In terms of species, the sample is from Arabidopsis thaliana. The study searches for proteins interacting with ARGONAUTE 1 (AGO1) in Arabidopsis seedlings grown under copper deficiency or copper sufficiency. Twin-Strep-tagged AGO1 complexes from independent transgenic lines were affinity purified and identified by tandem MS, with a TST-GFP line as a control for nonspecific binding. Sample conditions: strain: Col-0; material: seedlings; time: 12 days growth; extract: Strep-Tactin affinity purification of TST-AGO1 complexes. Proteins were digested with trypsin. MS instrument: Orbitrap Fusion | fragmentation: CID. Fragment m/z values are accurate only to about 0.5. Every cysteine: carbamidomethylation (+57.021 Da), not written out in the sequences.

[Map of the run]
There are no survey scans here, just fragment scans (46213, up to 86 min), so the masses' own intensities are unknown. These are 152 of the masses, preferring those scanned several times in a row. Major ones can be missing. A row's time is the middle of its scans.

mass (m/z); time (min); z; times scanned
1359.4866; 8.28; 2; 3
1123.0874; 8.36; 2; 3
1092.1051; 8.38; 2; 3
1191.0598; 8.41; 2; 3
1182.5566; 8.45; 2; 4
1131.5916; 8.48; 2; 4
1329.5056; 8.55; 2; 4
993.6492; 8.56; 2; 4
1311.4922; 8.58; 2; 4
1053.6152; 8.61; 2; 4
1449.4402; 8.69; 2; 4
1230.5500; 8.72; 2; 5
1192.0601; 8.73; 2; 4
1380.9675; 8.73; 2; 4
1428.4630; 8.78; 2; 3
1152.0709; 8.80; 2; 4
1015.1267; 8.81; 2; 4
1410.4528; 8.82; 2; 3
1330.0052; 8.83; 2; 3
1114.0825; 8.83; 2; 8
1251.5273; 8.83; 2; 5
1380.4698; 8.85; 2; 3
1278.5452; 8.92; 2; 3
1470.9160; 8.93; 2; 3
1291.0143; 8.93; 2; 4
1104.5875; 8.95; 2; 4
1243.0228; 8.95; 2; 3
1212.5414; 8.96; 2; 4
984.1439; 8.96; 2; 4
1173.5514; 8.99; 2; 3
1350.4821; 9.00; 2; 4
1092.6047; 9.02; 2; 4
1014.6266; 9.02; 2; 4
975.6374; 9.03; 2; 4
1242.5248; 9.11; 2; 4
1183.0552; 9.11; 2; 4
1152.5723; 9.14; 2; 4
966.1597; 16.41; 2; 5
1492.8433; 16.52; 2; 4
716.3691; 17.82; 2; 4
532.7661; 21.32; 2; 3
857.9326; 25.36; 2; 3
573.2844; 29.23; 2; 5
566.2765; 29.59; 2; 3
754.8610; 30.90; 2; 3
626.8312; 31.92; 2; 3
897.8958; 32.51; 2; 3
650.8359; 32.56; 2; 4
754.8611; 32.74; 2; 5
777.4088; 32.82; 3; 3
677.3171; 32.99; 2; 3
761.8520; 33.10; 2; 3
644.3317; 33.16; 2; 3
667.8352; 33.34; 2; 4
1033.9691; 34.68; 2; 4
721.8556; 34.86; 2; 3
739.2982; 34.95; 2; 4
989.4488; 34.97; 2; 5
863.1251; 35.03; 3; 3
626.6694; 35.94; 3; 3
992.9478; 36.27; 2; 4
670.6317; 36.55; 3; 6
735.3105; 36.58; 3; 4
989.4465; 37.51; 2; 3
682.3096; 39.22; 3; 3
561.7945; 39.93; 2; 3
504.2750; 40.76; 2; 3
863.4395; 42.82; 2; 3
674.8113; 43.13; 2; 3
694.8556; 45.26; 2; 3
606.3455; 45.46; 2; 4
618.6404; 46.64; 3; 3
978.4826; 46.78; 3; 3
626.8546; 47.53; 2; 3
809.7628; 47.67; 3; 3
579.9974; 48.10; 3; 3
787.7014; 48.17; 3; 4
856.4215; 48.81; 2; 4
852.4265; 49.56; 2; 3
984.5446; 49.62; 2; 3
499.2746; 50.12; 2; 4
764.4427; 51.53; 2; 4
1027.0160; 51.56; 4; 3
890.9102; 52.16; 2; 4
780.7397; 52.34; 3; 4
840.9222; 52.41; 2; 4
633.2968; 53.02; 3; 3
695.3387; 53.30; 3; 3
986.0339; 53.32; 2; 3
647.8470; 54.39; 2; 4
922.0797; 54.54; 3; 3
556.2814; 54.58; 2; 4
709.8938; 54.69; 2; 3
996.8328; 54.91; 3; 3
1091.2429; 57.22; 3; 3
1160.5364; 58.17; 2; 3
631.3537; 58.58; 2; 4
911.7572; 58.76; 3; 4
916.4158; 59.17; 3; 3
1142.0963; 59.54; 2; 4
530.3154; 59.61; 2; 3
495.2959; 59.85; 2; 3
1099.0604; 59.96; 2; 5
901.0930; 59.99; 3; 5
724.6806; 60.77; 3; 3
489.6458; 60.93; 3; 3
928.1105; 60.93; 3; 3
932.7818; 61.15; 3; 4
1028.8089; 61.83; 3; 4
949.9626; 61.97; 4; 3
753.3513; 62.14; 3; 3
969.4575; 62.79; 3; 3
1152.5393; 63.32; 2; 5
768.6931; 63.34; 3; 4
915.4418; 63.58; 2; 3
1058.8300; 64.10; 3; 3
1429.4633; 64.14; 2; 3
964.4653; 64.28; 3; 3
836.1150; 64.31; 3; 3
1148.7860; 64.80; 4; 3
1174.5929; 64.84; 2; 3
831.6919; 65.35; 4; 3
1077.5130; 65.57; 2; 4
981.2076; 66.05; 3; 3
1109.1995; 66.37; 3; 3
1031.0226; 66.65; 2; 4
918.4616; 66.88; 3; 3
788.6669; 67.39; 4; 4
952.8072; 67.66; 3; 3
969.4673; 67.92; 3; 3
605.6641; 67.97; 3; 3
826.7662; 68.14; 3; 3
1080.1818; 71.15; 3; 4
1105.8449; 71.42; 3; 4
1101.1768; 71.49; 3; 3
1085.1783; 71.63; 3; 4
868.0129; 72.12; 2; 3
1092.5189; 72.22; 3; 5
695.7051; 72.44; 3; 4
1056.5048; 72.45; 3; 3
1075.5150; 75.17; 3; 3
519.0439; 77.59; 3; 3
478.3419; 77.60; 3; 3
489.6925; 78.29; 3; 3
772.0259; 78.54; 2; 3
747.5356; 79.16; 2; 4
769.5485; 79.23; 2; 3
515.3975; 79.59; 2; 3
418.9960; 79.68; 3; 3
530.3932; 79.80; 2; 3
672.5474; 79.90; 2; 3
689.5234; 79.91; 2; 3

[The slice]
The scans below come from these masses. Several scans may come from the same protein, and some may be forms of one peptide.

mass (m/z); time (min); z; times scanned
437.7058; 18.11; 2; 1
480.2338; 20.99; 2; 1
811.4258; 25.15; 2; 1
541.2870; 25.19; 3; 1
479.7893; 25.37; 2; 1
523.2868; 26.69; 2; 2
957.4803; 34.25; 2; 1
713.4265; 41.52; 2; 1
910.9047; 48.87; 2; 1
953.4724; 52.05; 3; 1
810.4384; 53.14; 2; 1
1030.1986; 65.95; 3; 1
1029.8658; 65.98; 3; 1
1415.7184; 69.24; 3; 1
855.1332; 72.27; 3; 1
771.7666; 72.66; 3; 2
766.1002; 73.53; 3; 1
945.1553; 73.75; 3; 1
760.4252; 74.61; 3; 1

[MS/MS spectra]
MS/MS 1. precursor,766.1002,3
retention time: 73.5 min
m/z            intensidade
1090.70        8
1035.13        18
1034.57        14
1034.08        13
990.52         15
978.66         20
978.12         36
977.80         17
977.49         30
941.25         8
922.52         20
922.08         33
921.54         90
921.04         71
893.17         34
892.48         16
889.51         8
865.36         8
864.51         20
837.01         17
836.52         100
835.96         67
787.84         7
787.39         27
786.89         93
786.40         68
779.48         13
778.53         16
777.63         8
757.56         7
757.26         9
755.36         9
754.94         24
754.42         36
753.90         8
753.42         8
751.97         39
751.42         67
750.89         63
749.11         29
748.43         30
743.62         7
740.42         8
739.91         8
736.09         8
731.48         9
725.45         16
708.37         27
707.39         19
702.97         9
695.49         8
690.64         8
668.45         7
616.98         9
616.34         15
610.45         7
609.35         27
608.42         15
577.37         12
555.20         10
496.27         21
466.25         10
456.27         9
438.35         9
Marked peaks: 466.25 y4 | 707.39 y6 +LK | 750.89 y13 2+ | 786.40 y14 2+ +A | 835.96 y15 2+ +V | 892.48 y16 2+ +L | 921.04 y17 2+ +G | 977.49 y18 2+ +L | 1034.08 y19 2+ +L | 456.27 b4 | 725.45 b7 +GLV | 893.17 b9 +AP | 990.52 b10 +P | 616.98 b12 2+ +EL
ID: QTLLGLVAPPELVEELKSTMK
P(correct): 99%
Runners-up: n/a

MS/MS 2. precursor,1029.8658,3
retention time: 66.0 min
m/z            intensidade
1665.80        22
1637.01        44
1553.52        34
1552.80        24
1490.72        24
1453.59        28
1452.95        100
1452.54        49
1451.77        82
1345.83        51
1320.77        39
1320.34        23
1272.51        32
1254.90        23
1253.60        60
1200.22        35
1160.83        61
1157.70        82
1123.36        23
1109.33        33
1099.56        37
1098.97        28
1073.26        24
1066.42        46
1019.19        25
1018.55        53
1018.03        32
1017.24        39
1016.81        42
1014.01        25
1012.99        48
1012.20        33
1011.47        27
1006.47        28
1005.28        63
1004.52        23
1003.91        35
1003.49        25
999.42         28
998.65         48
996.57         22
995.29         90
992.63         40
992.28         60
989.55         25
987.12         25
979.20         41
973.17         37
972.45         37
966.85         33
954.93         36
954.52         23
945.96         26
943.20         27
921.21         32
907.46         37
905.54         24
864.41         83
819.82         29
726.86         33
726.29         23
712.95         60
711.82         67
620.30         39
Marked peaks: 1011.47 y9 | 1451.77 y13 | 726.29 y13 2+ | 1552.80 y14 +T | 1665.80 y15 +L | 1003.91 y19 2+ | 711.82 b14 2+ | 1637.01 b16 +LT
ID: VRGEEEIPDGAVAVLTPDMPDVLSHVSVR
P(correct): 60%
Runners-up: n/a

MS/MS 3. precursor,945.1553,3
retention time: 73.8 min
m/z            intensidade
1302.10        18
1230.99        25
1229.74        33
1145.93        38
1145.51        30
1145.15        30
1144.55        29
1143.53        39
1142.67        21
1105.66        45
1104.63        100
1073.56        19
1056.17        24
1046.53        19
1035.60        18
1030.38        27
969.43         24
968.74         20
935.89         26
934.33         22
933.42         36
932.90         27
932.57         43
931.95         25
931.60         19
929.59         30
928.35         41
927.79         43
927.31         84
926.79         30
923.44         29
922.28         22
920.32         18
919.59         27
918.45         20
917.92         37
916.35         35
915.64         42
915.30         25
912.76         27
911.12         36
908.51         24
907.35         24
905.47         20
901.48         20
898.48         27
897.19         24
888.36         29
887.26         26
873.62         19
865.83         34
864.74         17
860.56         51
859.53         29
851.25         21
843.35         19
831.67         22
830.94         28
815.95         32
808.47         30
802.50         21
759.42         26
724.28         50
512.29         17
Marked peaks: 724.28 y6 | 1104.63 y10 | 815.95 y15 2+ | 923.44 y18 2+ +GTG | 1230.99 y24 2+ | 759.42 b8 | 887.26 b9 +Q | 865.83 b18 2+ | 1105.66 y10 M+1
ID: TTGLTDAVQTGTGQLN[+0.9840]GIPVALGVMDFR
P(correct): 30%
Runners-up: n/a

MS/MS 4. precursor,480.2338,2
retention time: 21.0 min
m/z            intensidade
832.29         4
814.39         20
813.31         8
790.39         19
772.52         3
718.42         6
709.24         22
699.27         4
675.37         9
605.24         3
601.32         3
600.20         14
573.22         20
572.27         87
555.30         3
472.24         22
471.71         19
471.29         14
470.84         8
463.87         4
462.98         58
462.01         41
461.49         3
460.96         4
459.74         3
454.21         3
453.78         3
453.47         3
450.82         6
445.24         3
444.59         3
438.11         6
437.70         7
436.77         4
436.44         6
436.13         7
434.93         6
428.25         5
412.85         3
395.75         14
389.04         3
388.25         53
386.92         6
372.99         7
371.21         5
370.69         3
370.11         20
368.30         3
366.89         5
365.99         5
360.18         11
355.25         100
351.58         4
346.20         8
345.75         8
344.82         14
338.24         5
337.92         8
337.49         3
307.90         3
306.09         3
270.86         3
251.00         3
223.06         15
Marked peaks: 572.27 y5 | 709.24 y6 +H | 355.25 y6 2+ | 251.00 b2 +SY | 388.25 b3 +H | 600.20 b5 +PD | 699.27 b6 +V | 813.31 b7 +N | 370.11 b3-H2O | 223.06 a2 | 360.18 y3 or a3 | 471.29 prec-H2O 2+ | 573.22 y5 M+1 | 601.32 b5 M+1
ID: SYHPDVNK
P(correct): 99%
Runners-up: n/a

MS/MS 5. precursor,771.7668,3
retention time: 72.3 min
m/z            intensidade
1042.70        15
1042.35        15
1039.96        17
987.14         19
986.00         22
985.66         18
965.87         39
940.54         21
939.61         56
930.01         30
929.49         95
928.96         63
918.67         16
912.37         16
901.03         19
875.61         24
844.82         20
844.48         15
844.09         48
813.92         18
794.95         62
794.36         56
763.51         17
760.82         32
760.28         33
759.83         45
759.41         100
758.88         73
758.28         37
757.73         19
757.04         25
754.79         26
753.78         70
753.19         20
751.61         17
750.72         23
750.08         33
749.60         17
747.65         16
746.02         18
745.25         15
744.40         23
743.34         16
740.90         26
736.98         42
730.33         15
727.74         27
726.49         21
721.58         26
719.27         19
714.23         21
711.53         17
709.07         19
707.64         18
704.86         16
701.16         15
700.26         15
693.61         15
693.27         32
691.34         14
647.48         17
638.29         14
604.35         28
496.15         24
Marked peaks: 758.88 y13 2+ | 794.36 y14 2+ +A | 844.09 y15 2+ +V | 929.49 y17 2+ +GL | 985.66 y18 2+ +L | 1042.35 y19 2+ +L
ID: QTLLGLVAPPELVEELKSTM[+15.9949]K at M+1
P(correct): 65%
Runners-up: n/a

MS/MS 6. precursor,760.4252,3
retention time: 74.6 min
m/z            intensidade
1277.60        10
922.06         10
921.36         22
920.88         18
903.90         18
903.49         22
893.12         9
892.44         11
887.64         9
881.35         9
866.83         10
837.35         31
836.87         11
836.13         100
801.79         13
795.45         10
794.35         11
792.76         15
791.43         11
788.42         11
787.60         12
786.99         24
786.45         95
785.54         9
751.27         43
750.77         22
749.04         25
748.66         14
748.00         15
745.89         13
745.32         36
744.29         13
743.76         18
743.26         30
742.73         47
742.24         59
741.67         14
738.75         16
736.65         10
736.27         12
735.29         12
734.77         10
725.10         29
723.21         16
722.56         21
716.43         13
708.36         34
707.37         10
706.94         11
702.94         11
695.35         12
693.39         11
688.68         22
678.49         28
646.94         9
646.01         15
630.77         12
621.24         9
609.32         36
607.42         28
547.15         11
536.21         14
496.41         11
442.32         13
Against scan 1, the neutral mass is about 17.03 Da lighter. Recurring here: scan 1's y6, y13 2+, y14 2+, y15 2+, y16 2+ and y17 2+. Moved by the same mass: that scan's b7 to 708.36.
Marked peaks: 707.37 y6 | 751.27 y13 2+ | 786.45 y14 2+ +A | 836.13 y15 2+ +V | 892.44 y16 2+ +L | 921.36 y17 2+ +G | 496.41 b5 | 609.32 b6 +L | 708.36 b7 +V | 722.56 b14 2+
ID: [-17.0265]-QTLLGLVAPPELVEELKSTMK
P(correct): 90%
Runners-up: n/a

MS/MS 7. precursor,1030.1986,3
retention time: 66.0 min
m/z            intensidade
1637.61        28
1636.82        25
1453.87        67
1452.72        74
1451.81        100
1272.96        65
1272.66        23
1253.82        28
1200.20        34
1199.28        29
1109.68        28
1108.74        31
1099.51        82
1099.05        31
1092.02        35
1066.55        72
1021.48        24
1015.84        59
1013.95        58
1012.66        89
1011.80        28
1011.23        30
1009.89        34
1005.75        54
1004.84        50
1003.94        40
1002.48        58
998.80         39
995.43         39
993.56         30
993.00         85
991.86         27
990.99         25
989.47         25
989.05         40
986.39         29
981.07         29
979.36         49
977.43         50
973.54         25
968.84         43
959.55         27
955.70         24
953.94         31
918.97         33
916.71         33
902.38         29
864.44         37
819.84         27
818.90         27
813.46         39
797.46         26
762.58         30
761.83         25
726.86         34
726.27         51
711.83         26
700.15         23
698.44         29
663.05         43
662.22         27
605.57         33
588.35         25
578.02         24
Marked peaks: 797.46 y7 | 1011.80 y9 +DV | 1108.74 y10 +P | 1451.81 y13 +PDM | 918.97 y17 2+ | 1003.94 y19 2+ +AV | 700.15 b6 | 813.46 b7 +I | 662.22 b13 2+ | 711.83 b14 2+ +V | 1636.82 b16 +LT | 818.90 b16 2+ | 993.56 y9-H2O | 726.86 y21 3+ or y13 2+ | 1452.72 y13 M+1
ID: VRGEEEIPDGAVAVLTPDMPDVLSHVSVR at M+1
P(correct): 35%
Runners-up: n/a

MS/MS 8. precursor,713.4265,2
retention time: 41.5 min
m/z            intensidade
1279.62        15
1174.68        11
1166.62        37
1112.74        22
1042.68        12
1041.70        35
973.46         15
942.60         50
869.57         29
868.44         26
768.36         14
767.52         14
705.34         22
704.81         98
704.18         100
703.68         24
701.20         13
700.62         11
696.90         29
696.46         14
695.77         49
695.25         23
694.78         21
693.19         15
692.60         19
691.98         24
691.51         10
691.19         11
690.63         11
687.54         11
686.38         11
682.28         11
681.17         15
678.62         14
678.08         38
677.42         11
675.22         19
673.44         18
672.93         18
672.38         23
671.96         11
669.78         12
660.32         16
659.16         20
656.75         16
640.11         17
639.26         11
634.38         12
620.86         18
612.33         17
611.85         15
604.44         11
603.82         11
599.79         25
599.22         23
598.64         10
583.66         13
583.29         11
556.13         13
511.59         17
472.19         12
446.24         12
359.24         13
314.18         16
Marked peaks: 359.24 y3 +VLK | 942.60 y8 | 1041.70 y9 +V | 1112.74 y10 +A | 620.86 y11 2+ +Q | 678.08 y12 2+ +N | 314.18 b3 +ANQ | 1166.62 b11 | 1279.62 b12 +L | 695.25 b7-H2O | 472.19 y4 or y8 2+ | 704.18 prec-H2O 2+ | 1042.68 y9 M+1
ID: ANQAVNDKLLVLK
P(correct): 99%
Runners-up: n/a

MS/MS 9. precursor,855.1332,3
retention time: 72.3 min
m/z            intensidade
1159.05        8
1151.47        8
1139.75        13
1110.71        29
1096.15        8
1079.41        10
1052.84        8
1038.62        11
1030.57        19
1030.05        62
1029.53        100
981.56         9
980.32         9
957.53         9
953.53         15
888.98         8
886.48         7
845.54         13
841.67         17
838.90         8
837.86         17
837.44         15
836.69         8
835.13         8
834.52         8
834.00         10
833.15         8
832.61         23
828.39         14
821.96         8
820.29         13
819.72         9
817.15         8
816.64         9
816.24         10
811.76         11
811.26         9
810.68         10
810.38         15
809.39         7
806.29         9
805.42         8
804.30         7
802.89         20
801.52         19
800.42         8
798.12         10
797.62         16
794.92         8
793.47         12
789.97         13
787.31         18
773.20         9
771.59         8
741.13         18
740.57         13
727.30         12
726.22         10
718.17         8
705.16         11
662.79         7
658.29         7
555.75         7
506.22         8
Marked peaks: 658.29 y6 | 787.31 y7 +E | 1110.71 y10 +PLL | 1159.05 y20 2+ | 662.79 b11 2+ | 832.61 b14 2+ +EPL | 888.98 b15 2+ +L | 953.53 b16 2+ +E | 727.30 b12 2+ or y13 2+
ID: FVLEHVEEKNVEPLLEGLLEAR
P(correct): 90%
Runners-up: n/a

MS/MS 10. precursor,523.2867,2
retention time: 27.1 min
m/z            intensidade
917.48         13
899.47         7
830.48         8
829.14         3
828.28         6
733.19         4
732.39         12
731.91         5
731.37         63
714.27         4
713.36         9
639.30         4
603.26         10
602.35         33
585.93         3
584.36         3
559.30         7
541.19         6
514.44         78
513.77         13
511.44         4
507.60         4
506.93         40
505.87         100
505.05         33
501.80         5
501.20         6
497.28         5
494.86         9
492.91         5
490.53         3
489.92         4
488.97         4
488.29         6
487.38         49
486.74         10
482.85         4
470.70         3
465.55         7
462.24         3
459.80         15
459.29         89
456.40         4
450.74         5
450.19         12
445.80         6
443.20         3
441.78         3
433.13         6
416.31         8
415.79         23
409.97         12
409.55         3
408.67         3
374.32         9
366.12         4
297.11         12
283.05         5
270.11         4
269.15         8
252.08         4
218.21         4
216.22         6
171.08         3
Marked peaks: 218.21 y2 +AK | 374.32 y3 +R | 487.38 y4 +L | 602.35 y5 +D | 731.37 y6 +E | 830.48 y7 +V | 415.79 y7 2+ | 917.48 y8 +S | 459.29 y8 2+ | 494.86 y9 2+ +A | 216.22 b3 +GAS | 559.30 b6 +VED | 584.36 y5-H2O | 713.36 y6-H2O | 297.11 b4-H2O | 541.19 b6-H2O | 450.19 b9 2+ or y8-H2O 2+ | 514.44 prec-H2O 2+ | 488.29 y4 M+1 | 603.26 y5 M+1 | 714.27 y6-H2O M+1
ID: GASVEDLRAK
P(correct): 99%
Runners-up: n/a

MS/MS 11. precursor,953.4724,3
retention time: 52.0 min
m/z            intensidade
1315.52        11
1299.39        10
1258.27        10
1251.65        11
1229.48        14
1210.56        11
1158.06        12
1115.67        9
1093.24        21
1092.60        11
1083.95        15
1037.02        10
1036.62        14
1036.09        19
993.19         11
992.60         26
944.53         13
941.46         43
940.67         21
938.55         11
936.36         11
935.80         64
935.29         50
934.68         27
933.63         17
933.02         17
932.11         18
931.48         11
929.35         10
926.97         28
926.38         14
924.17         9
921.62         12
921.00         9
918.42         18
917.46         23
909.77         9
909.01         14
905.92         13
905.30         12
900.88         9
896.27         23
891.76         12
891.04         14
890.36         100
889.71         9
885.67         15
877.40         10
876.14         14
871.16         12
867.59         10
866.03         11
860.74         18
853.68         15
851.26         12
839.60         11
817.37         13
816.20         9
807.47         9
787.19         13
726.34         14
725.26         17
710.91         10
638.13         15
Marked peaks: 992.60 y19 2+ | 1036.09 y20 2+ +S | 1092.60 y21 2+ +L | 1258.27 y24 2+ +DSE
ID: EVNDSELSSPSSDNLEDAPPSISLVKK at M+1
P(correct): 75%
Runners-up: n/a

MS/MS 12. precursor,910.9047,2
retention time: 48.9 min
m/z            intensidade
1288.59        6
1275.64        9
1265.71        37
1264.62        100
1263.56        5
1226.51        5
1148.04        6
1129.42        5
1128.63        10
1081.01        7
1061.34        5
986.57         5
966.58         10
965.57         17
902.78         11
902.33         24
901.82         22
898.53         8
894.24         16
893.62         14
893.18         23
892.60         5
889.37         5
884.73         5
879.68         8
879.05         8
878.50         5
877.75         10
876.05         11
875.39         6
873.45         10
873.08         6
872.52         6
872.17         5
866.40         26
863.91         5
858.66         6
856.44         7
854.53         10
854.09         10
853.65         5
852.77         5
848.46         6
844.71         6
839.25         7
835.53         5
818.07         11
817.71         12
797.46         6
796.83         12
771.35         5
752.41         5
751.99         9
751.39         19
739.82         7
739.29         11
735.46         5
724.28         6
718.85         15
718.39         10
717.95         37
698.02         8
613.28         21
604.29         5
Marked peaks: 604.29 y5 | 751.39 y6 +F | 866.40 y7 +D | 965.57 y8 +V | 1128.63 y9 +Y | 1275.64 y10 +F | 739.29 y12 2+ +SD | 796.83 y13 2+ +D | 854.09 y14 2+ +N | 856.44 b7 | 1288.59 b11 | 848.46 y7-H2O | 839.25 b7-NH3 | 901.82 prec-H2O 2+ | 966.58 y8 M+1
ID: NNDSDFYVDFAKEEK
P(correct): 99%
Runners-up: n/a

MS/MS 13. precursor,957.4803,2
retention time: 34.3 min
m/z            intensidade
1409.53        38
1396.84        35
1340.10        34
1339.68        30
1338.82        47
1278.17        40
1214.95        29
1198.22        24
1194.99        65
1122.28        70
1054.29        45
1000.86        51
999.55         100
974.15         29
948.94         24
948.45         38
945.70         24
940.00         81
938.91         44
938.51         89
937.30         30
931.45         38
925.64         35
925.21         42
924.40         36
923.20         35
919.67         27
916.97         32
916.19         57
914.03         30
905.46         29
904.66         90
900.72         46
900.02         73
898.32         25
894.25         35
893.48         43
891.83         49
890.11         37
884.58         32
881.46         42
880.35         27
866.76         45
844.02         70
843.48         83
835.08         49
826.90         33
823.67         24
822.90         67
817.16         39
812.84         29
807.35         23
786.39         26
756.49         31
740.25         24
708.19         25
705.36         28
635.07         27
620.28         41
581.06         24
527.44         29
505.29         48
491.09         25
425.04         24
Marked peaks: 505.29 y5 | 931.45 y10 | 822.90 y17 2+ | 1054.29 b11 | 1409.53 b15 | 705.36 b15 2+ | 620.28 y13 2+ or b13 2+ | 948.45 prec-H2O 2+
ID: GVICSSAGNHAQGVALSASK
P(correct): 90%
Runners-up: n/a

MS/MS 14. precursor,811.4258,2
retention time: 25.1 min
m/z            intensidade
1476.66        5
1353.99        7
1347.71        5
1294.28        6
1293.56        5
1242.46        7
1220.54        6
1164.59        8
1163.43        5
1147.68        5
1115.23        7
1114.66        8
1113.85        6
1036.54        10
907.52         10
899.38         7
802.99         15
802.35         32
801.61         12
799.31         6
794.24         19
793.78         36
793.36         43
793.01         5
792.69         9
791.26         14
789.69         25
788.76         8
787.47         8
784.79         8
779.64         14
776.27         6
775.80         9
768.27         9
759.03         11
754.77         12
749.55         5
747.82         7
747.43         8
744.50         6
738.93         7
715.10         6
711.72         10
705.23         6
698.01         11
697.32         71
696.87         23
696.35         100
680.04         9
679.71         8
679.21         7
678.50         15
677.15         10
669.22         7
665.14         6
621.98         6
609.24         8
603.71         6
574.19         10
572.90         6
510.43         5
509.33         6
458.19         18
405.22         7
Marked peaks: 509.33 y4 | 705.23 y6 +PV | 907.52 y8 +TT | 1036.54 y9 +E | 1164.59 y10 +Q | 1293.56 y11 +E | 711.72 y12 2+ +E | 775.80 y13 2+ +K | 458.19 b4 | 1347.71 b12 | 1147.68 y10-NH3 | 799.31 b7-NH3 | 899.38 b8-H2O | 1242.46 b11-H2O | 802.35 prec-H2O 2+
ID: AKEEQETTPVFSKK
P(correct): 99%
Runners-up: n/a

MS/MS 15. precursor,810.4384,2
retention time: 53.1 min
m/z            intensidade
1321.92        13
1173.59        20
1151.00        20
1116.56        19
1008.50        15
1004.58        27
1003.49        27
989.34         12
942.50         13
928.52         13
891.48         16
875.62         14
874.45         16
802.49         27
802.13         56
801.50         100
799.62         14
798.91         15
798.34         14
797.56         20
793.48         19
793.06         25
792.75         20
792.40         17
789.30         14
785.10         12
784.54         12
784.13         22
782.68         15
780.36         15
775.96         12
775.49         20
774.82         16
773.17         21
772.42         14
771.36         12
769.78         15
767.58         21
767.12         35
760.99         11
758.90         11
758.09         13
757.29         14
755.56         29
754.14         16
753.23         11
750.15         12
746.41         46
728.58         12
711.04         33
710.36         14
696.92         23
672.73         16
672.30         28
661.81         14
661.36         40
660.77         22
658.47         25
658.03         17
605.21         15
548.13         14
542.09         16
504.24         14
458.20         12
Marked peaks: 746.41 y6 | 1173.59 y10 | 661.36 y11 2+ +F | 710.36 y12 2+ +V | 504.24 b5 or y4 | 874.45 y7 or b8 | 1003.49 y8 or b9 | 1116.56 y9 or b10 | 801.50 prec-H2O 2+
ID: EAVFGIEKEIEISR
P(correct): 99%
Runners-up: n/a

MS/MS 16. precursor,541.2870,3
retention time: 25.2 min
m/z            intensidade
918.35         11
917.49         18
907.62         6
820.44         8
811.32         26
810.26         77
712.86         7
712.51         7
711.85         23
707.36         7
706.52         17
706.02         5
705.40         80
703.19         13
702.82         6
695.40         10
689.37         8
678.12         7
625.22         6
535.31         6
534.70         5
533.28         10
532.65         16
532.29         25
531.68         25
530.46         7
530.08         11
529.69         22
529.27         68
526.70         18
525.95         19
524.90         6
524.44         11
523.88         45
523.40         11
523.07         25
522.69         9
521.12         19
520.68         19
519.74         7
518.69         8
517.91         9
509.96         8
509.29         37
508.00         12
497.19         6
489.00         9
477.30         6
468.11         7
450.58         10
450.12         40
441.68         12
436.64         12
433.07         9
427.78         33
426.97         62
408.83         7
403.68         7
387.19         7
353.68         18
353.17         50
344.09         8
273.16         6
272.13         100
The same neutral mass as scan 14, at another charge and at about the same time. Shared peaks include scan 14's y4, y6, y8 and y12 2+.
Marked peaks: 509.29 y4 | 705.40 y6 +PV | 353.17 y6 2+ | 403.68 y7 2+ +T | 907.62 y8 +T | 711.85 y12 2+ | 517.91 y13 3+ +K | 408.83 b7 2+ | 917.49 b8 +T | 508.00 b9 2+ +P | 918.35 b8 M+1
ID: AKEEQETTPVFSKK
P(correct): 99%
Runners-up: n/a

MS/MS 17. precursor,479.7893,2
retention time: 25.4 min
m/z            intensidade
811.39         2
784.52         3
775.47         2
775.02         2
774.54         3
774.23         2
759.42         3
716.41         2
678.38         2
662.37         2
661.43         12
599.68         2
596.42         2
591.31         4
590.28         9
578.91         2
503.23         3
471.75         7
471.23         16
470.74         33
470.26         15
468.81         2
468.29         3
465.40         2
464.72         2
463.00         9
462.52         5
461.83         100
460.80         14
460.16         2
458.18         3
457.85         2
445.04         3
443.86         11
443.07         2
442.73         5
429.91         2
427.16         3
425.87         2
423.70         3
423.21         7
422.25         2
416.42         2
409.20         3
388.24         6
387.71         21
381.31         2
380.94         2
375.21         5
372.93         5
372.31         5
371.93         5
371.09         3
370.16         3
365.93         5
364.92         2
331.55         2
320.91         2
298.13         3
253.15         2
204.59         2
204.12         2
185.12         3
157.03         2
Marked peaks: 375.21 y3 +AER | 503.23 y4 +K | 590.28 y5 +S | 661.43 y6 +A | 774.54 y7 +L | 387.71 y7 2+ | 185.12 b2 +LA | 298.13 b3 +L | 784.52 b8 | 470.74 prec-H2O 2+ | 591.31 y5 M+1 | 662.37 y6 M+1
ID: LALASKAER
P(correct): 99%
Runners-up: n/a

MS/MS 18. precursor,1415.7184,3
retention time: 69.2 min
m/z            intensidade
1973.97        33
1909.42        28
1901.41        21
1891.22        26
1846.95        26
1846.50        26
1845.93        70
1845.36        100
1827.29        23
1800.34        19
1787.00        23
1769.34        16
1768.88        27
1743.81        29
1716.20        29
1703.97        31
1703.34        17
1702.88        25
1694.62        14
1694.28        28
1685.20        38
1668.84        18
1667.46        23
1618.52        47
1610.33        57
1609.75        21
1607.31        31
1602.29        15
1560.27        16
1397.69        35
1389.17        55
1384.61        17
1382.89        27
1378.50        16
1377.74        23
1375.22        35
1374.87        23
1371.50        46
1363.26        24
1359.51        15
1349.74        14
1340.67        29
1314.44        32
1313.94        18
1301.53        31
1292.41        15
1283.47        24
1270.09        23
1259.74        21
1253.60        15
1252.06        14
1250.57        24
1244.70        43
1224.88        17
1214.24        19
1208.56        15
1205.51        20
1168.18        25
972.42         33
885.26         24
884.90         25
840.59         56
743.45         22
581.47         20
Marked peaks: 743.45 y7 | 1382.89 y13 | 1768.88 y17 | 885.26 y17 2+ | 972.42 y19 2+ +SS | 1560.27 y29 2+ | 1845.36 y35 2+ | 1909.42 y36 2+ +Q | 1224.88 b12 | 1800.34 b34 2+ | 1891.22 b36-H2O 2+ | 840.59 y8 or b8 | 1609.75 b30 2+ or y30 2+ | 1667.46 b31 2+ or y31 2+ | 1702.88 b32 2+ or y32 2+
ID: LLSLQPTSADVVYKEVNDSELSSPSSDNLEDAPPSISLVK at M+1
P(correct): 65%
Runners-up: LLSLQ[+0.9840]PTSADVVYKEVNDSELSSPSSDNLEDAPPSISLVK (confidence 15%)

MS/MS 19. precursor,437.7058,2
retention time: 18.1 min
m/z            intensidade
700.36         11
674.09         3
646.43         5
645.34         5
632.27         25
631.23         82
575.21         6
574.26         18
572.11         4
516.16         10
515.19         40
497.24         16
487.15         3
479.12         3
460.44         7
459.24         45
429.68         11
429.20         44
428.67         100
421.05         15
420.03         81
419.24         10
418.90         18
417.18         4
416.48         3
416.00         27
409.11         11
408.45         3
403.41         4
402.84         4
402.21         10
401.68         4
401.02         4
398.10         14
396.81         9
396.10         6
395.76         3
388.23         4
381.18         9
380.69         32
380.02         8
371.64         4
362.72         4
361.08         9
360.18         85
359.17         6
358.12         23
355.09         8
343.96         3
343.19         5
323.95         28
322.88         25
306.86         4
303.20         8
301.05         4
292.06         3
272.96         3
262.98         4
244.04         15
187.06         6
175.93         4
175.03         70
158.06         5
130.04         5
Marked peaks: 175.03 y1 +R | 303.20 y2 +Q | 360.18 y3 +G | 459.24 y4 +V | 574.26 y5 +D | 631.23 y6 +G | 380.69 y7 2+ +E | 409.11 y8 2+ +G | 244.04 b3 +GGE | 301.05 b4 +G | 416.00 b5 +D | 515.19 b6 +V | 572.11 b7 +G | 700.36 b8 +Q | 158.06 y1-NH3 | 343.19 y3-NH3 | 398.10 b5-H2O | 497.24 b6-H2O | 487.15 a6 | 428.67 prec-H2O 2+ | 361.08 y3 M+1 | 460.44 y4 M+1 | 516.16 b6 M+1 | 575.21 y5 M+1 | 632.27 y6 M+1
ID: GGEGDVGQR
P(correct): 99%
Runners-up: n/a

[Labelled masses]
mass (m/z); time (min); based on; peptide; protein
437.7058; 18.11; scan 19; GGEGDVGQR; GWD1
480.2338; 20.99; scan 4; SYHPDVNK; Uncharacterized protein (A0A5S9Y0X2)
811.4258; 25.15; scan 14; AKEEQETTPVFSKK; GWD1
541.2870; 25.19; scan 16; AKEEQETTPVFSKK; GWD1
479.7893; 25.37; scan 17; LALASKAER; GWD1
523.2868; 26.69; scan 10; GASVEDLRAK; GWD1
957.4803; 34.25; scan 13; GVICSSAGNHAQGVALSASK; OMR1
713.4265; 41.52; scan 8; ANQAVNDKLLVLK; GWD1
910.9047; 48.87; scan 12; NNDSDFYVDFAKEEK; GWD1
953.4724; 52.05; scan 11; EVNDSELSSPSSDNLEDAPPSISLVKK at M+1 (uncertain); GWD1, if the peptide is right
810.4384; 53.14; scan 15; EAVFGIEKEIEISR; Uncharacterized protein (A0A5S9Y0X2)
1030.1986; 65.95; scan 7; VRGEEEIPDGAVAVLTPDMPDVLSHVSVR at M+1 (only a guess); GWD1, if the peptide is right
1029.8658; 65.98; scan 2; VRGEEEIPDGAVAVLTPDMPDVLSHVSVR (uncertain); GWD1, if the peptide is right
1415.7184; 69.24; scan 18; LLSLQPTSADVVYKEVNDSELSSPSSDNLEDAPPSISLVK at M+1 (uncertain); GWD1, if the peptide is right
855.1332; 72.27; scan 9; FVLEHVEEKNVEPLLEGLLEAR; GWD1
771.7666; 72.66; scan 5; QTLLGLVAPPELVEELKSTM[+15.9949]K at M+1 (uncertain); GWD1, if the peptide is right
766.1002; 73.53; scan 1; QTLLGLVAPPELVEELKSTMK; GWD1
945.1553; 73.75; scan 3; TTGLTDAVQTGTGQLN[+0.9840]GIPVALGVMDFR (only a guess); accD, if the peptide is right
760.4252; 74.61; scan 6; [-17.0265]-QTLLGLVAPPELVEELKSTMK; GWD1

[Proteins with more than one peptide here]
- Scans 1, 6, 8, 9, 10, 12, 14, 16, 17 and 19: 8 peptides of Alpha-glucan water dikinase 1, chloroplastic (GWD1, Q9SAC6). These scans cover residues 255-264, 347-360, 467-481, 597-605, 753-774, 876-884, 1132-1144 and 1160-1180 of its 1399 residues. Scans 2, 5, 7, 11 and 18 may belong here too.
- Scans 4 and 15: 2 peptides of Uncharacterized protein (C24_LOCUS20762, A0A5S9Y0X2). These scans cover residues 130-137 and 232-245 of its 466 residues.